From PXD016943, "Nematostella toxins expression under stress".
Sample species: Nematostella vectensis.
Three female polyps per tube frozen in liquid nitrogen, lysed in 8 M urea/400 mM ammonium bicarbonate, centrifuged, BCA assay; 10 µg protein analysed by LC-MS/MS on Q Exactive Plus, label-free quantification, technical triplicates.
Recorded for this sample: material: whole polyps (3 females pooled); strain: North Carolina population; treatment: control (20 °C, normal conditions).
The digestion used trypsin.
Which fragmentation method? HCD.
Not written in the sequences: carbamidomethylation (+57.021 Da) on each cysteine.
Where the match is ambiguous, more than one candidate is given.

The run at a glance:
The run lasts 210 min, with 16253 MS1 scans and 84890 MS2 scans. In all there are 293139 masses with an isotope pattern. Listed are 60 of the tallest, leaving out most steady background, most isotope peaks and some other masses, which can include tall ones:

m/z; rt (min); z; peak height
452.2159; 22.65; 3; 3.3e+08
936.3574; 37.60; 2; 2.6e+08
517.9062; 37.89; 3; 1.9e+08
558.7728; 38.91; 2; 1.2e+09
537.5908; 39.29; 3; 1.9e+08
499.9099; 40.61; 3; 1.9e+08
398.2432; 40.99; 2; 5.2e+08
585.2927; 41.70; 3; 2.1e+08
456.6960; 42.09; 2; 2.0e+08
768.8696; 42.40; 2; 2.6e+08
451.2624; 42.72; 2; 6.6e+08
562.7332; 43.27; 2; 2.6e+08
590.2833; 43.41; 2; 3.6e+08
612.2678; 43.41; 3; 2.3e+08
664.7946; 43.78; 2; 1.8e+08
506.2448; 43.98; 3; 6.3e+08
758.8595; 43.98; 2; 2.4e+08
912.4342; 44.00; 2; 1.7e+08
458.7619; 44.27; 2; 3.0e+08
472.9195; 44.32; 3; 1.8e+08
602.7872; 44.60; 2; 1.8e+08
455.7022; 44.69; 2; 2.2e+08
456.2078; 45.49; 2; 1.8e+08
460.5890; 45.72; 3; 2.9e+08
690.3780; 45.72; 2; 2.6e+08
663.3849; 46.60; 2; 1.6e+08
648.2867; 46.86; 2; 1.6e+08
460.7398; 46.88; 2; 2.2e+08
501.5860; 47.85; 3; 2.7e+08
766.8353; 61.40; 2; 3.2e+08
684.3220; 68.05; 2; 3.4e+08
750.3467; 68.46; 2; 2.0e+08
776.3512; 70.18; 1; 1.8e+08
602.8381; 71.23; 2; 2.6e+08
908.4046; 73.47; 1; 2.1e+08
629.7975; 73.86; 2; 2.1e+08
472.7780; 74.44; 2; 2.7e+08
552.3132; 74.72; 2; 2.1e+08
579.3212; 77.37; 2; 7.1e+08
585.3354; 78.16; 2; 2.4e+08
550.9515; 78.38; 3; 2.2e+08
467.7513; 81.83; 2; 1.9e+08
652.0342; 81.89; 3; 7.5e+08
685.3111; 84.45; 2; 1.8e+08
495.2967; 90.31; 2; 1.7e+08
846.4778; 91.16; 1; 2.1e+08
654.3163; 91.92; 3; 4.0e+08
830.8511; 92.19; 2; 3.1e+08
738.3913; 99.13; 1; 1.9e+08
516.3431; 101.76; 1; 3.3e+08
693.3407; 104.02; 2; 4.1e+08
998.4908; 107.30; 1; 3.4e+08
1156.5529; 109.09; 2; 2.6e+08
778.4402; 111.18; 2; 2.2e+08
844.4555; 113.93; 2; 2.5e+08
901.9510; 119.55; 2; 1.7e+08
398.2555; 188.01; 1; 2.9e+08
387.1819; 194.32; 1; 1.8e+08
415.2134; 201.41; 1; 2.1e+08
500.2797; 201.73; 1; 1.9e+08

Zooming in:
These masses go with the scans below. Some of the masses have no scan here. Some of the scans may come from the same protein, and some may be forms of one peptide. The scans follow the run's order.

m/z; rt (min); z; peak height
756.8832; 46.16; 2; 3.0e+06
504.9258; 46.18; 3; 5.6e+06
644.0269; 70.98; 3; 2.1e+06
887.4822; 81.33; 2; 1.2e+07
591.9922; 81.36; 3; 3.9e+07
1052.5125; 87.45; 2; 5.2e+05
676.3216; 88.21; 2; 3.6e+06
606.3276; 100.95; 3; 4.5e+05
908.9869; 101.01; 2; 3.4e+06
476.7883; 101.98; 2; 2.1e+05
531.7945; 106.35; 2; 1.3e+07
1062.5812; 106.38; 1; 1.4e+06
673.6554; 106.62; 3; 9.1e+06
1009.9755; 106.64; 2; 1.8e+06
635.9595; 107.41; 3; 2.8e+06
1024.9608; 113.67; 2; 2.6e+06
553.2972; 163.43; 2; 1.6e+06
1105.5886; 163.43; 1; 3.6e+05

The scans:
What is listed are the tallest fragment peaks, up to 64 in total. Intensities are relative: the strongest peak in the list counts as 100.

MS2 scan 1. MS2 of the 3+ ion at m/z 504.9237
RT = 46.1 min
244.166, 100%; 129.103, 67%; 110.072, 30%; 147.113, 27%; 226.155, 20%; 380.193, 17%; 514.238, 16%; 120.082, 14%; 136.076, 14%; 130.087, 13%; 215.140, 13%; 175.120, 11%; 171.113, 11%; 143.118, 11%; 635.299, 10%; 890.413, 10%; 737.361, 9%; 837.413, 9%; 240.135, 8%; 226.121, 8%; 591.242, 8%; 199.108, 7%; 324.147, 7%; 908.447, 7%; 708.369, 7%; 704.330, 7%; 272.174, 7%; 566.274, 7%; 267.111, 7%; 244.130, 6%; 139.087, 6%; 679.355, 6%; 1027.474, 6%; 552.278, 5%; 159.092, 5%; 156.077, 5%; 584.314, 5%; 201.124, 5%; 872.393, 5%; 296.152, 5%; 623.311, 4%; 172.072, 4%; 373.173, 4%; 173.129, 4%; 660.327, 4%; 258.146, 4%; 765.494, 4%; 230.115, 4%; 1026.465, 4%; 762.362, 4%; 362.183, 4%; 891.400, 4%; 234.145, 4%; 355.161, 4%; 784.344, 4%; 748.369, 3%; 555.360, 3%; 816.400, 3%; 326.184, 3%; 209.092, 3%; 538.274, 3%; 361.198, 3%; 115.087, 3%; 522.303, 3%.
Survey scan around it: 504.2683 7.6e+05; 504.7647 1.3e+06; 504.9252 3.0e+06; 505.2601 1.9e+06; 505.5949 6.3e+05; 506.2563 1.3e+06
Match: LEHWLSMEKDPK
Posterior probability: 99%
Other candidates: -
Annotated peaks: y1 +K = 147.113, y2 +P = 244.166, b3 +LEH = 380.193, b4 +W = 566.274, b5 +L = 679.355, b8 +SME = 1026.465, b10(2+) +KD = 635.299, y1-18 = 129.103, y1-17 = 130.087, y2-18 = 226.155, y7-18 = 816.400, b3-18 = 362.183, b6-18 = 748.369, a2 = 215.140, a4 = 538.274, internal-EKD-18 = 355.161, internal-EKD = 373.173, imm. H = 110.072, imm. W = 159.092

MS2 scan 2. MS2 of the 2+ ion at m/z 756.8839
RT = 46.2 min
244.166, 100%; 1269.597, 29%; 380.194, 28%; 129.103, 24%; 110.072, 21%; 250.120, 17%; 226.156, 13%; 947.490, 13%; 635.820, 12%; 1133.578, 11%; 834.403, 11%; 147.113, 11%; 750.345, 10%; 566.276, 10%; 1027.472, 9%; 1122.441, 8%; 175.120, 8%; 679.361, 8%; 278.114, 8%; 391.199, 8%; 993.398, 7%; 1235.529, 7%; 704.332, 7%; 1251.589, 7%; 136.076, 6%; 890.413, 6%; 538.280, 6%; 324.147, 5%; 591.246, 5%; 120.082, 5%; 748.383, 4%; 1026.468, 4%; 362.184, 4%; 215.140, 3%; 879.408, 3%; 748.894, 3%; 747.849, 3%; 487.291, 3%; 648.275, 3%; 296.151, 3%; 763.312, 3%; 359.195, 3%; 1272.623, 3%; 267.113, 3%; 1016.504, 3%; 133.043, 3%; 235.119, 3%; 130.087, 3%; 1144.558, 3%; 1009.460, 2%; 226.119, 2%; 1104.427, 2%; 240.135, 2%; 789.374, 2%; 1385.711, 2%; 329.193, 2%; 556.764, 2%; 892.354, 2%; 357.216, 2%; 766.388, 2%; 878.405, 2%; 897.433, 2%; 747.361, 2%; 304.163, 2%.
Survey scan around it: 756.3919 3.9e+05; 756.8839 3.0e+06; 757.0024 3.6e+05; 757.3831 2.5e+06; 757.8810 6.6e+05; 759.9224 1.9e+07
Same neutral mass as scan 1, in a different charge state and at about the same time. Recurring here: scan 1's b3, b4, b5, b8, y1 and y2.
Match: LEHWLSMEKDPK
Posterior probability: 99%
Other candidates: -
Annotated peaks: y1 +K = 147.113, y2 +P = 244.166, y3 +D = 359.195, y4 +K = 487.291, y6 +ME = 747.361, y7 +S = 834.403, y8 +L = 947.490, y9 +W = 1133.578, y10(2+) +H = 635.820, b3 +LEH = 380.194, b4 +W = 566.276, b5 +L = 679.361, b6 +S = 766.388, b7 +M = 897.433, b8 +E = 1026.468, b10 +KD = 1269.597, y1-18 = 129.103, y1-17 = 130.087, y2-18 = 226.156, b3-18 = 362.184, b6-18 = 748.383, b7-18 = 879.408, b10-18 = 1251.589, a2 = 215.140, a4 = 538.280, internal-HW-28 = 296.151, internal-HW = 324.147, imm. H = 110.072

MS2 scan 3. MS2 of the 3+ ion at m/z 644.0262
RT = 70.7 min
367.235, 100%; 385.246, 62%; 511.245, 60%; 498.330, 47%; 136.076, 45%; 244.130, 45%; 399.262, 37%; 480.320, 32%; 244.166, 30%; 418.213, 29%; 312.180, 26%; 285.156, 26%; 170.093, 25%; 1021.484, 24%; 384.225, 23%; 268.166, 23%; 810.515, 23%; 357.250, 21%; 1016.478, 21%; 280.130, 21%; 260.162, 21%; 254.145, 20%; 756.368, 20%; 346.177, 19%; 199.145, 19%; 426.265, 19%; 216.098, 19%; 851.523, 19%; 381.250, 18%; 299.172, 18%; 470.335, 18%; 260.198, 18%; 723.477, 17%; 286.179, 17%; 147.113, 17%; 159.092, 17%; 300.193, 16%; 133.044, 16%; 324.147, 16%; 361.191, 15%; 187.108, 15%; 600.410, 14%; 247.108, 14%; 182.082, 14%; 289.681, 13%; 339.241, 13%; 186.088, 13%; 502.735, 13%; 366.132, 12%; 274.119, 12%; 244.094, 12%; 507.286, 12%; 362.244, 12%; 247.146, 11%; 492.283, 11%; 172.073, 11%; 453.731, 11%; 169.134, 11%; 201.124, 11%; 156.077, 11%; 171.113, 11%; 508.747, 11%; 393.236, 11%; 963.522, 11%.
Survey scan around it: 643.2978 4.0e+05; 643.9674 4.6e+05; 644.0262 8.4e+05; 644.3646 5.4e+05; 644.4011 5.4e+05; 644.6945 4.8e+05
Match: RVHNVDNADVSPVGLIPK
Posterior probability: 99%
Other candidates: -
Annotated peaks: y1 +K = 147.113, y2 +P = 244.166, y3 +I = 357.250, y4 +L = 470.335, y7 +PVG = 723.477, y7(2+) = 362.244, y8 +S = 810.515, b3 +RVH = 393.236, b4 +N = 507.286, b4(2+) = 254.145, b6(2+) +VD = 361.191, b7(2+) +N = 418.213, b8(2+) +A = 453.731, b9 +D = 1021.484, b9(2+) = 511.245, y3-18 = 339.241, b9-17(2+) = 502.735, internal-PVGL = 367.235, internal-GLIP = 381.250, internal-PVGLI = 480.320

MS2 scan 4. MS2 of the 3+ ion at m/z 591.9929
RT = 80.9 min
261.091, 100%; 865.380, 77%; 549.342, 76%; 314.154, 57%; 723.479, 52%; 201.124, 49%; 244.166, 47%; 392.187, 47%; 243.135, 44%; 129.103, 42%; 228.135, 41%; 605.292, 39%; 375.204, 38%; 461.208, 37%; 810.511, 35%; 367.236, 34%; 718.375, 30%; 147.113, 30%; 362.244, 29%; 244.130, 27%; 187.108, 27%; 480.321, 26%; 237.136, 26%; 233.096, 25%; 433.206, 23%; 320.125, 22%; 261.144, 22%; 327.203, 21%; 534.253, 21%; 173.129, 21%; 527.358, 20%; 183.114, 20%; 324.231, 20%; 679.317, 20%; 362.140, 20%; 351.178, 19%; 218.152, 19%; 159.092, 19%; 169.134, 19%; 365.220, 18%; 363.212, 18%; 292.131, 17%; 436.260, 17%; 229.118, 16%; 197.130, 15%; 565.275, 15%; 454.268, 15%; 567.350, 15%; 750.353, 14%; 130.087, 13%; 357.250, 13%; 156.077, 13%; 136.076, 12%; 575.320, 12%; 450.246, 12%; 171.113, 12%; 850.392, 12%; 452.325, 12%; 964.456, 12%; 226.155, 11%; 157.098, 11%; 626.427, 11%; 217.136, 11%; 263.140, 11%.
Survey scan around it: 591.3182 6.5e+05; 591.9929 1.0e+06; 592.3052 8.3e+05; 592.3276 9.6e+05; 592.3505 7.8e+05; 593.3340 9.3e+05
Compared with scan 3, the neutral mass is about 156.10 Da lighter. The peaks in common include that scan's y1, y2, y3, y7, y7(2+) and y8. Moved by the same mass: scan 3's b3 to 237.136 (b2 here), b4 to 351.178 (b3 here), b9 to 865.380 (b8 here).
Match: VHNVDNADVSPVGLIPK
Posterior probability: 99%
Other candidates: -
Annotated peaks: y1 +K = 147.113, y2 +P = 244.166, y3 +I = 357.250, y5 +GL = 527.358, y6 +V = 626.427, y7 +P = 723.479, y7(2+) = 362.244, y8 +S = 810.511, b2 +VH = 237.136, b3 +N = 351.178, b4 +V = 450.246, b5 +D = 565.275, b6 +N = 679.317, b7 +A = 750.353, b8 +D = 865.380, b9 +V = 964.456, y1-18 = 129.103, y1-17 = 130.087, y2-18 = 226.155, y4-18 = 452.325, internal-LIP = 324.231, internal-PVGL = 367.236, internal-PVGLI = 480.321

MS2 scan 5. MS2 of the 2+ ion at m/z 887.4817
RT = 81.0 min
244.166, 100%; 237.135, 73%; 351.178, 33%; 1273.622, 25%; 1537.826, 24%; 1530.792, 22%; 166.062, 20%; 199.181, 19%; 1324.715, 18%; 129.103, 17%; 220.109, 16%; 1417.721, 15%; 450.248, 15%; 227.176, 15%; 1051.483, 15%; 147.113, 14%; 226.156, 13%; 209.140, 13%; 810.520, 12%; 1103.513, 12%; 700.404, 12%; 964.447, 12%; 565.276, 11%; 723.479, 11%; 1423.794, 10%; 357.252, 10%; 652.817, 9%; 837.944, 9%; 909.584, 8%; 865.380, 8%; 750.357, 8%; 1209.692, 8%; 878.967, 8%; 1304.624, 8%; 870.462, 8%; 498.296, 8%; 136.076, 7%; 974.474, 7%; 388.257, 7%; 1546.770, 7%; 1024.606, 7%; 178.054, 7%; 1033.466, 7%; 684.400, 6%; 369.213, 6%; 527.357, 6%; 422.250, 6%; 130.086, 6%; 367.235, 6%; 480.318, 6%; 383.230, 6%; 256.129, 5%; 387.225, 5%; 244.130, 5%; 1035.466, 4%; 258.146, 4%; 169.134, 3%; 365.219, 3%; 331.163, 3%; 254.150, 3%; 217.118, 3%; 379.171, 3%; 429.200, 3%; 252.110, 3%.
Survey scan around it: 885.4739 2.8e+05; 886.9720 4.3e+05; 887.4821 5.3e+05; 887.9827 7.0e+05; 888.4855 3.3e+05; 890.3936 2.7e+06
Same neutral mass as scan 4, at another charge and at about the same time. Recurring here: scan 4's b8, b9, y1, y2, y3, y5, y7 and y8.
Match: VHNVDNADVSPVGLIPK
Posterior probability: 99%
Other candidates: -
Annotated peaks: y1 +K = 147.113, y2 +P = 244.166, y3 +I = 357.252, y5 +GL = 527.357, y7 +PV = 723.479, y8 +S = 810.520, y9 +V = 909.584, y10 +D = 1024.606, y12 +NA = 1209.692, y13 +D = 1324.715, y14 +V = 1423.794, y15 +N = 1537.826, y16(2+) +H = 837.944, b2 +VH = 237.135, b3 +N = 351.178, b4 +V = 450.248, b5 +D = 565.276, b7 +NA = 750.357, b8 +D = 865.380, b9 +V = 964.447, b10 +S = 1051.483, b13 +PVG = 1304.624, b13(2+) = 652.817, b14 +L = 1417.721, b15 +I = 1530.792, y1-18 = 129.103, y1-17 = 130.086, y2-18 = 226.156, b10-18 = 1033.466, a2 = 209.140, a4 = 422.250, parent-17(2+) = 878.967, internal-LI-28 = 199.181, internal-LI = 227.176, internal-HN = 252.110, internal-PVG = 254.150, internal-PVGL = 367.235, internal-VSPV = 383.230, internal-PVGLI = 480.318

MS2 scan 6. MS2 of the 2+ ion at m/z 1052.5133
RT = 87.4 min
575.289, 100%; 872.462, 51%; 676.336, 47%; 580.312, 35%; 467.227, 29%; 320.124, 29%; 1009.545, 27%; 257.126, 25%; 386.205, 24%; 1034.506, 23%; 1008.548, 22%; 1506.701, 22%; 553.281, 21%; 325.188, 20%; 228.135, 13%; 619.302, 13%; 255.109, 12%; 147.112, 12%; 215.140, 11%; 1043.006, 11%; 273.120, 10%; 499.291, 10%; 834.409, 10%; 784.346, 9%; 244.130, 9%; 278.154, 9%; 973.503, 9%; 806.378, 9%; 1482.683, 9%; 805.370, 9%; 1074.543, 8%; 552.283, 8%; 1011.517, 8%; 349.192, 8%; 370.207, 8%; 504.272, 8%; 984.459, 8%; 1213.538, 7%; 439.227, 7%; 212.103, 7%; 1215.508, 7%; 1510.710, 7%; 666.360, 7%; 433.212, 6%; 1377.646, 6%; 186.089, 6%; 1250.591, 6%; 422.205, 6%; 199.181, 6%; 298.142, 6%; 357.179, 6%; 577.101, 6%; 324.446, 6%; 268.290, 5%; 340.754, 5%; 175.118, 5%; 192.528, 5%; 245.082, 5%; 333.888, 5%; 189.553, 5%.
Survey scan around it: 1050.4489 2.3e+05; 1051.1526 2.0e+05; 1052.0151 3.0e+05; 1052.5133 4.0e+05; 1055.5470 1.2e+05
Match: QGALNLEQM(+15.99)ETPVTPEAMK selected as M+1
Posterior probability: 80%
Other candidates: QGALN(+0.98)LEQM(+15.99)ETPVTPEAMK (prob. 20%)
Annotated peaks (top candidate): y1 +K = 147.112, y2 +M = 278.154, y3 +A = 349.192, y5 +PE = 575.289, y6 +T = 676.336, y8 +PV = 872.462, y9 +T = 973.503, y12 +QM(+15.99)E = 1377.646, y13 +E = 1506.701, b2 +QG = 186.089, b3 +A = 257.126, b4 +L = 370.207, b5-17 = 467.227, b6-17 = 580.312, b9-17 = 984.459, b11-18 = 1213.538, b14-18 = 1510.710, parent-18(2+) = 1043.006, internal-LN = 228.135, internal-PEA = 298.142, internal-NLE = 357.179

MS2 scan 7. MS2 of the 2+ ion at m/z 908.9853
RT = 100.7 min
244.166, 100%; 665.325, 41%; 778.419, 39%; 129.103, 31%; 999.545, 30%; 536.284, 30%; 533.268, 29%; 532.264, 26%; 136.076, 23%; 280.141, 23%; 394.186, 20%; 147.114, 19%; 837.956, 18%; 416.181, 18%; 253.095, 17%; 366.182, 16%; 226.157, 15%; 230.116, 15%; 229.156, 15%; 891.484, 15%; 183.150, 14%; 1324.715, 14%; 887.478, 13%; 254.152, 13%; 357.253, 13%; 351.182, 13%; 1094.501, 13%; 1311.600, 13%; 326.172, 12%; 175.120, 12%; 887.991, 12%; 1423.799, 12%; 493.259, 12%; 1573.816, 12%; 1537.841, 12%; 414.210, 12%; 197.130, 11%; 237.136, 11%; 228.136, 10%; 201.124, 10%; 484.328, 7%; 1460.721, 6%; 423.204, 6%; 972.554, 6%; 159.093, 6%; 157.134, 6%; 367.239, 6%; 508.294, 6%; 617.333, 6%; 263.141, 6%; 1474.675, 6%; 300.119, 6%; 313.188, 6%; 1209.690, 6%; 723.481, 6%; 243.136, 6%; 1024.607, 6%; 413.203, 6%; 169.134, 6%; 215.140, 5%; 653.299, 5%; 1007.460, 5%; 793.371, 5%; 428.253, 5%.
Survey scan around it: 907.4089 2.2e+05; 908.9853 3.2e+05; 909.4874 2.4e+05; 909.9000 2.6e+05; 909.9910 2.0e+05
Relative to scan 4, this peptide measures about 43.00 Da heavier. Shared peaks include that scan's y1, y2, y3 and y7. Moved by the same mass: that scan's b2 to 280.141, b3 to 394.186, b9 to 1007.460.
Match: (+43.01)-VHNVDNADVSPVGLIPK
Posterior probability: 85%
Other candidates: -
Annotated peaks: y1 +K = 147.114, y2 +P = 244.166, y3 +I = 357.253, y7 = 723.481, y10 +DVS = 1024.607, y12 +NA = 1209.690, y13 +D = 1324.715, y14 +V = 1423.799, y15 +N = 1537.841, y16(2+) +H = 837.956, b2 +(+43.01)-VH = 280.141, b3 +N = 394.186, b4 +V = 493.259, b7 +DNA = 793.371, b9 +DV = 1007.460, b10 +S = 1094.501, b14 = 1460.721, b15 +I = 1573.816, y1-18 = 129.103, y2-18 = 226.157, b13-18(2+) = 665.325, internal-PVG = 254.152, internal-HNV = 351.182, internal-PVGL = 367.239

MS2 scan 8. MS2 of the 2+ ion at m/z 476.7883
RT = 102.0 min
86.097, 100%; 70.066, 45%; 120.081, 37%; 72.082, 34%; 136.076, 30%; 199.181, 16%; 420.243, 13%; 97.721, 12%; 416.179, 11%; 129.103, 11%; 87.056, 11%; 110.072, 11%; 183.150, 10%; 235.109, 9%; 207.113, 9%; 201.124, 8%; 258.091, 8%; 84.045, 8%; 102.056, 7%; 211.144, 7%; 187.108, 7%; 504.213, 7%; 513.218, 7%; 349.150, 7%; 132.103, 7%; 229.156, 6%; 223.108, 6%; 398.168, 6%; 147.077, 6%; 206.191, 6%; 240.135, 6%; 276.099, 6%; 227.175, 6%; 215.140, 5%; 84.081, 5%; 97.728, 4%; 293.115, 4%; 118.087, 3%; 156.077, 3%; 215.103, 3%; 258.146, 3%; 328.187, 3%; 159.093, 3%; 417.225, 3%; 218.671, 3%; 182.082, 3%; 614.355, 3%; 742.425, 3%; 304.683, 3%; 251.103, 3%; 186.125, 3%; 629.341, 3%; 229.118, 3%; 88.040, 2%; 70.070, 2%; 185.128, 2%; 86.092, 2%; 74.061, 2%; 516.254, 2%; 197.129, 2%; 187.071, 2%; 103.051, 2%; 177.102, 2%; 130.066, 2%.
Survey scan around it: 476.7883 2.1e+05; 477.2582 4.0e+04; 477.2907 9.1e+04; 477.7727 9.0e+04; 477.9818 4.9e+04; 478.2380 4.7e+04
Match: LPLIFHVN
Posterior probability: 45%
Other candidates: -
Annotated peaks: y4 = 516.254, y5 +I = 629.341, y6 +L = 742.425, y7(2+) +P = 420.243, b2 +LP = 211.144, y2-17 = 215.103, a2 = 183.150, internal-LI-28 = 199.181, internal-LI = 227.175, imm. P = 70.066, imm. V = 72.082, imm. L/I = 86.097, imm. N = 87.056, imm. H = 110.072, imm. F = 120.081

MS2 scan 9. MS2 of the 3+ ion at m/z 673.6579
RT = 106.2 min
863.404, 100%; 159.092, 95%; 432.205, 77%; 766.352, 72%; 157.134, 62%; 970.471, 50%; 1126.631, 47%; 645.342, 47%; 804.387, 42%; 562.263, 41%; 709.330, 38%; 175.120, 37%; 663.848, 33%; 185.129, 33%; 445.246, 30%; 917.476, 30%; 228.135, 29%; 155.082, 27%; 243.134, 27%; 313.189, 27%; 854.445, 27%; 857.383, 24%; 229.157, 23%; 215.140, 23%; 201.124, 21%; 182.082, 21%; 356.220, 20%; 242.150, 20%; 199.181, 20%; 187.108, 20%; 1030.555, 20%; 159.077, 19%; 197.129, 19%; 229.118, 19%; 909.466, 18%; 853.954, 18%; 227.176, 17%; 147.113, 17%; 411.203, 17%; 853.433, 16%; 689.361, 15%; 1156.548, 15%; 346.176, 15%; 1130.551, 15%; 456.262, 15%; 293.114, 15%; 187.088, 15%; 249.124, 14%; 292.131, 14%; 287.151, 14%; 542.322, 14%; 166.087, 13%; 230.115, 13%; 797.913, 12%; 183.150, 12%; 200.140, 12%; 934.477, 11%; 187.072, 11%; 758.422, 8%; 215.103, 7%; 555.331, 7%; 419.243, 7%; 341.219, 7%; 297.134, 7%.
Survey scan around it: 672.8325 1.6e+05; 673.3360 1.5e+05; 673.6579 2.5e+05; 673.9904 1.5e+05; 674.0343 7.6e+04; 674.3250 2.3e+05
Match: LDNTEHFLWPGFGENSR
Posterior probability: 99%
Other candidates: -
Annotated peaks: y1 +R = 175.120, y5 = 562.263, y6 +F = 709.330, y7 +G = 766.352, y8 +P = 863.404, y8(2+) = 432.205, b2 +LD = 229.118, b7 = 857.383, b8 +L = 970.471, b9 +W = 1156.548, a2 = 201.124, imm. W = 159.092

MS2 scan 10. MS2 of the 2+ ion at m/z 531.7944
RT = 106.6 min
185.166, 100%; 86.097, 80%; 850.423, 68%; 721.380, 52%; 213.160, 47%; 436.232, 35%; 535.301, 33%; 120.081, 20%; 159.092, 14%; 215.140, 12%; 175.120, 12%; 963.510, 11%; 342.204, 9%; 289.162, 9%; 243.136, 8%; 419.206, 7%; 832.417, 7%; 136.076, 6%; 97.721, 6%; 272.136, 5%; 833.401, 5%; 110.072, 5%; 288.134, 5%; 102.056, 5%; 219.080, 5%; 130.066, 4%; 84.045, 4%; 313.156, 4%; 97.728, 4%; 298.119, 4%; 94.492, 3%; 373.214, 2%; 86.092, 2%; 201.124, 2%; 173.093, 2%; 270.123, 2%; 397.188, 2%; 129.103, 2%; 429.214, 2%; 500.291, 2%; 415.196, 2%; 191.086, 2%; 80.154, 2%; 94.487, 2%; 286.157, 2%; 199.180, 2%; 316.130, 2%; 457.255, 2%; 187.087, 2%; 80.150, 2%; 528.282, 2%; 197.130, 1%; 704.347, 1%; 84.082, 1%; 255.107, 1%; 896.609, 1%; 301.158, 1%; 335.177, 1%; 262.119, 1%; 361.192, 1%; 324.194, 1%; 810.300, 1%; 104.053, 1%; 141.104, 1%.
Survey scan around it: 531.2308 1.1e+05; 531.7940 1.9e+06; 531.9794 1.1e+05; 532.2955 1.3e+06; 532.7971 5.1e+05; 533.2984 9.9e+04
Match: VLEWVFNR
Posterior probability: 99%
Other candidates: -
Annotated peaks: y1 +R = 175.120, y2 +N = 289.162, y3 +F = 436.232, y4 +V = 535.301, y5 +W = 721.380, y5(2+) = 361.192, y6 +E = 850.423, y7 +L = 963.510, b2 +VL = 213.160, b3 +E = 342.204, b4 +W = 528.282, y2-17 = 272.136, y3-17 = 419.206, y5-17 = 704.347, y6-18 = 832.417, y6-17 = 833.401, b3-18 = 324.194, a2 = 185.166, a4 = 500.291, internal-LE-28 = 215.140, internal-LE = 243.136, internal-FN = 262.119, internal-WV = 286.157, internal-EW-28 = 288.134, internal-EW-18 = 298.119, internal-EW = 316.130, internal-EWV-18 = 397.188, internal-EWV = 415.196, internal-LEW = 429.214, imm. E-18 = 84.045, imm. L/I = 86.097, imm. E = 102.056, imm. F = 120.081, imm. W = 159.092

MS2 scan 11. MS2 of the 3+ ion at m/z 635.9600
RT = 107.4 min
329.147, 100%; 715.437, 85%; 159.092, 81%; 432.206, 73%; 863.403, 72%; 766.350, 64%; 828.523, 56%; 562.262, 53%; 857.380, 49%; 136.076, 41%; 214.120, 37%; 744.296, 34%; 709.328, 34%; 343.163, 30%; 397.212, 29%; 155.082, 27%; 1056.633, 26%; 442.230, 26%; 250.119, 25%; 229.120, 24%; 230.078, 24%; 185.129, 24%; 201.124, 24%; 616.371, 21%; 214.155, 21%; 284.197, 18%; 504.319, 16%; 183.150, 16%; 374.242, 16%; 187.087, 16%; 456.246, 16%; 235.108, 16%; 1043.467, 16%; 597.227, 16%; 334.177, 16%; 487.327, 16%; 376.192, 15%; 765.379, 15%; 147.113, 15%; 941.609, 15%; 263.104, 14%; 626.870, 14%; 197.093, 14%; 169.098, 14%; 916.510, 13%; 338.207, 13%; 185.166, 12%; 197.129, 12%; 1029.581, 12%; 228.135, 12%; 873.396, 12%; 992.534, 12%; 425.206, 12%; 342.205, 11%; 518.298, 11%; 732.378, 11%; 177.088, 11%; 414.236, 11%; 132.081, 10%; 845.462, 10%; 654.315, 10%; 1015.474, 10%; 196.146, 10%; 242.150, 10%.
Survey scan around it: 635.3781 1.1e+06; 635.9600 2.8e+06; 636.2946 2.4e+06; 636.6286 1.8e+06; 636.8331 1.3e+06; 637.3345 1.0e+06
Relative to scan 9, this peptide measures about 113.09 Da lighter. Recurring here: scan 9's y5, y6, y7, y8 and y8(2+). Shifted by that mass: scan 9's b7 to 744.296 (b6 here), b8 to 857.380 (b7 here), b9 to 1043.467 (b8 here).
Match: DNTEHFLWPGFGENSR
Posterior probability: 99%
Other candidates: -
Annotated peaks: y3 +NSR = 376.192, y5 +GE = 562.262, y6 +F = 709.328, y7 +G = 766.350, y8 +P = 863.403, y8(2+) = 432.206, b2 +DN = 230.078, b5 +TEH = 597.227, b6 +F = 744.296, b7 +L = 857.380, b8 +W = 1043.467, imm. W = 159.092

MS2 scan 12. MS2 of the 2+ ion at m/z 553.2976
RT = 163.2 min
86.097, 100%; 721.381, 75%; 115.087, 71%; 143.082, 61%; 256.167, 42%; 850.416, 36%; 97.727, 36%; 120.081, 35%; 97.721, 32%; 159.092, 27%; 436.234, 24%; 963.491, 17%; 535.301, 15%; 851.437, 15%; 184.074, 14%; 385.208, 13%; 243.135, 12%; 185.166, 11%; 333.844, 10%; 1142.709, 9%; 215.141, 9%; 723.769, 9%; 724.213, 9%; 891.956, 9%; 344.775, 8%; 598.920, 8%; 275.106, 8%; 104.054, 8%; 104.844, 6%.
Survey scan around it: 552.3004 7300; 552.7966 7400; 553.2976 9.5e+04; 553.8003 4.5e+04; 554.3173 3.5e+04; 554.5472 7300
Relative to scan 10, the neutral mass is about 43.01 Da heavier. Recurring here: that scan's y3, y4, y5, y6 and y7. Moved by the same mass: scan 10's b2 to 256.167, b3 to 385.208.
Match: (+43.01)-VLEWVFNR
Posterior probability: 85%
Other candidates: -
Annotated peaks: y3 +FNR = 436.234, y4 +V = 535.301, y5 +W = 721.381, y6 +E = 850.416, y7 +L = 963.491, b1 +(+43.01)-V = 143.082, b2 +L = 256.167, b3 +E = 385.208, a1 = 115.087, internal-LE-28 = 215.141, internal-LE = 243.135, imm. L/I = 86.097, imm. F = 120.081, imm. W = 159.092

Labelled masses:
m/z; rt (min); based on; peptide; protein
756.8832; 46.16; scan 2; LEHWLSMEKDPK; phosphoenolpyruvate carboxykinase (GTP) (A7S417)
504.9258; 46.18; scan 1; LEHWLSMEKDPK; phosphoenolpyruvate carboxykinase (GTP) (A7S417)
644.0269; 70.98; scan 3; RVHNVDNADVSPVGLIPK; phosphoenolpyruvate carboxykinase (GTP) (A7S417)
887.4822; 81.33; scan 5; VHNVDNADVSPVGLIPK; phosphoenolpyruvate carboxykinase (GTP) (A7S417)
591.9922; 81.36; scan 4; VHNVDNADVSPVGLIPK; phosphoenolpyruvate carboxykinase (GTP) (A7S417)
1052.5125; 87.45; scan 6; QGALNLEQM(+15.99)ETPVTPEAMK selected as M+1 (uncertain); phosphoenolpyruvate carboxykinase (GTP) (A7S417)
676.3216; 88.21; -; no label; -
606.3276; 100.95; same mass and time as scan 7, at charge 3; (+43.01)-VHNVDNADVSPVGLIPK; phosphoenolpyruvate carboxykinase (GTP) (A7S417)
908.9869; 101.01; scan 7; (+43.01)-VHNVDNADVSPVGLIPK; phosphoenolpyruvate carboxykinase (GTP) (A7S417)
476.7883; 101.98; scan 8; LPLIFHVN (only a guess); phosphoenolpyruvate carboxykinase (GTP) (A7S417), if the peptide is right
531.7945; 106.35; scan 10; VLEWVFNR; phosphoenolpyruvate carboxykinase (GTP) (A7S417)
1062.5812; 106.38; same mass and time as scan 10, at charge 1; VLEWVFNR; phosphoenolpyruvate carboxykinase (GTP) (A7S417)
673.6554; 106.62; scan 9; LDNTEHFLWPGFGENSR; phosphoenolpyruvate carboxykinase (GTP) (A7S417)
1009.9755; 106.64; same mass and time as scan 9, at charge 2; LDNTEHFLWPGFGENSR; phosphoenolpyruvate carboxykinase (GTP) (A7S417)
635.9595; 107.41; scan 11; DNTEHFLWPGFGENSR; phosphoenolpyruvate carboxykinase (GTP) (A7S417)
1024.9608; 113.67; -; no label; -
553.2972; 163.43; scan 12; (+43.01)-VLEWVFNR; phosphoenolpyruvate carboxykinase (GTP) (A7S417)
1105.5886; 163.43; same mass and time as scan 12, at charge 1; (+43.01)-VLEWVFNR; phosphoenolpyruvate carboxykinase (GTP) (A7S417)

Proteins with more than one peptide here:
- Scans 1, 2, 3, 4, 5, 6, 7, 9, 10, 11 and 12: 7 peptides of phosphoenolpyruvate carboxykinase (GTP) (NEMVEDRAFT_v1g166171, A7S417). These scans cover residues 494-505 and 519-579 of its 627 residues. Scan 8 may belong here too.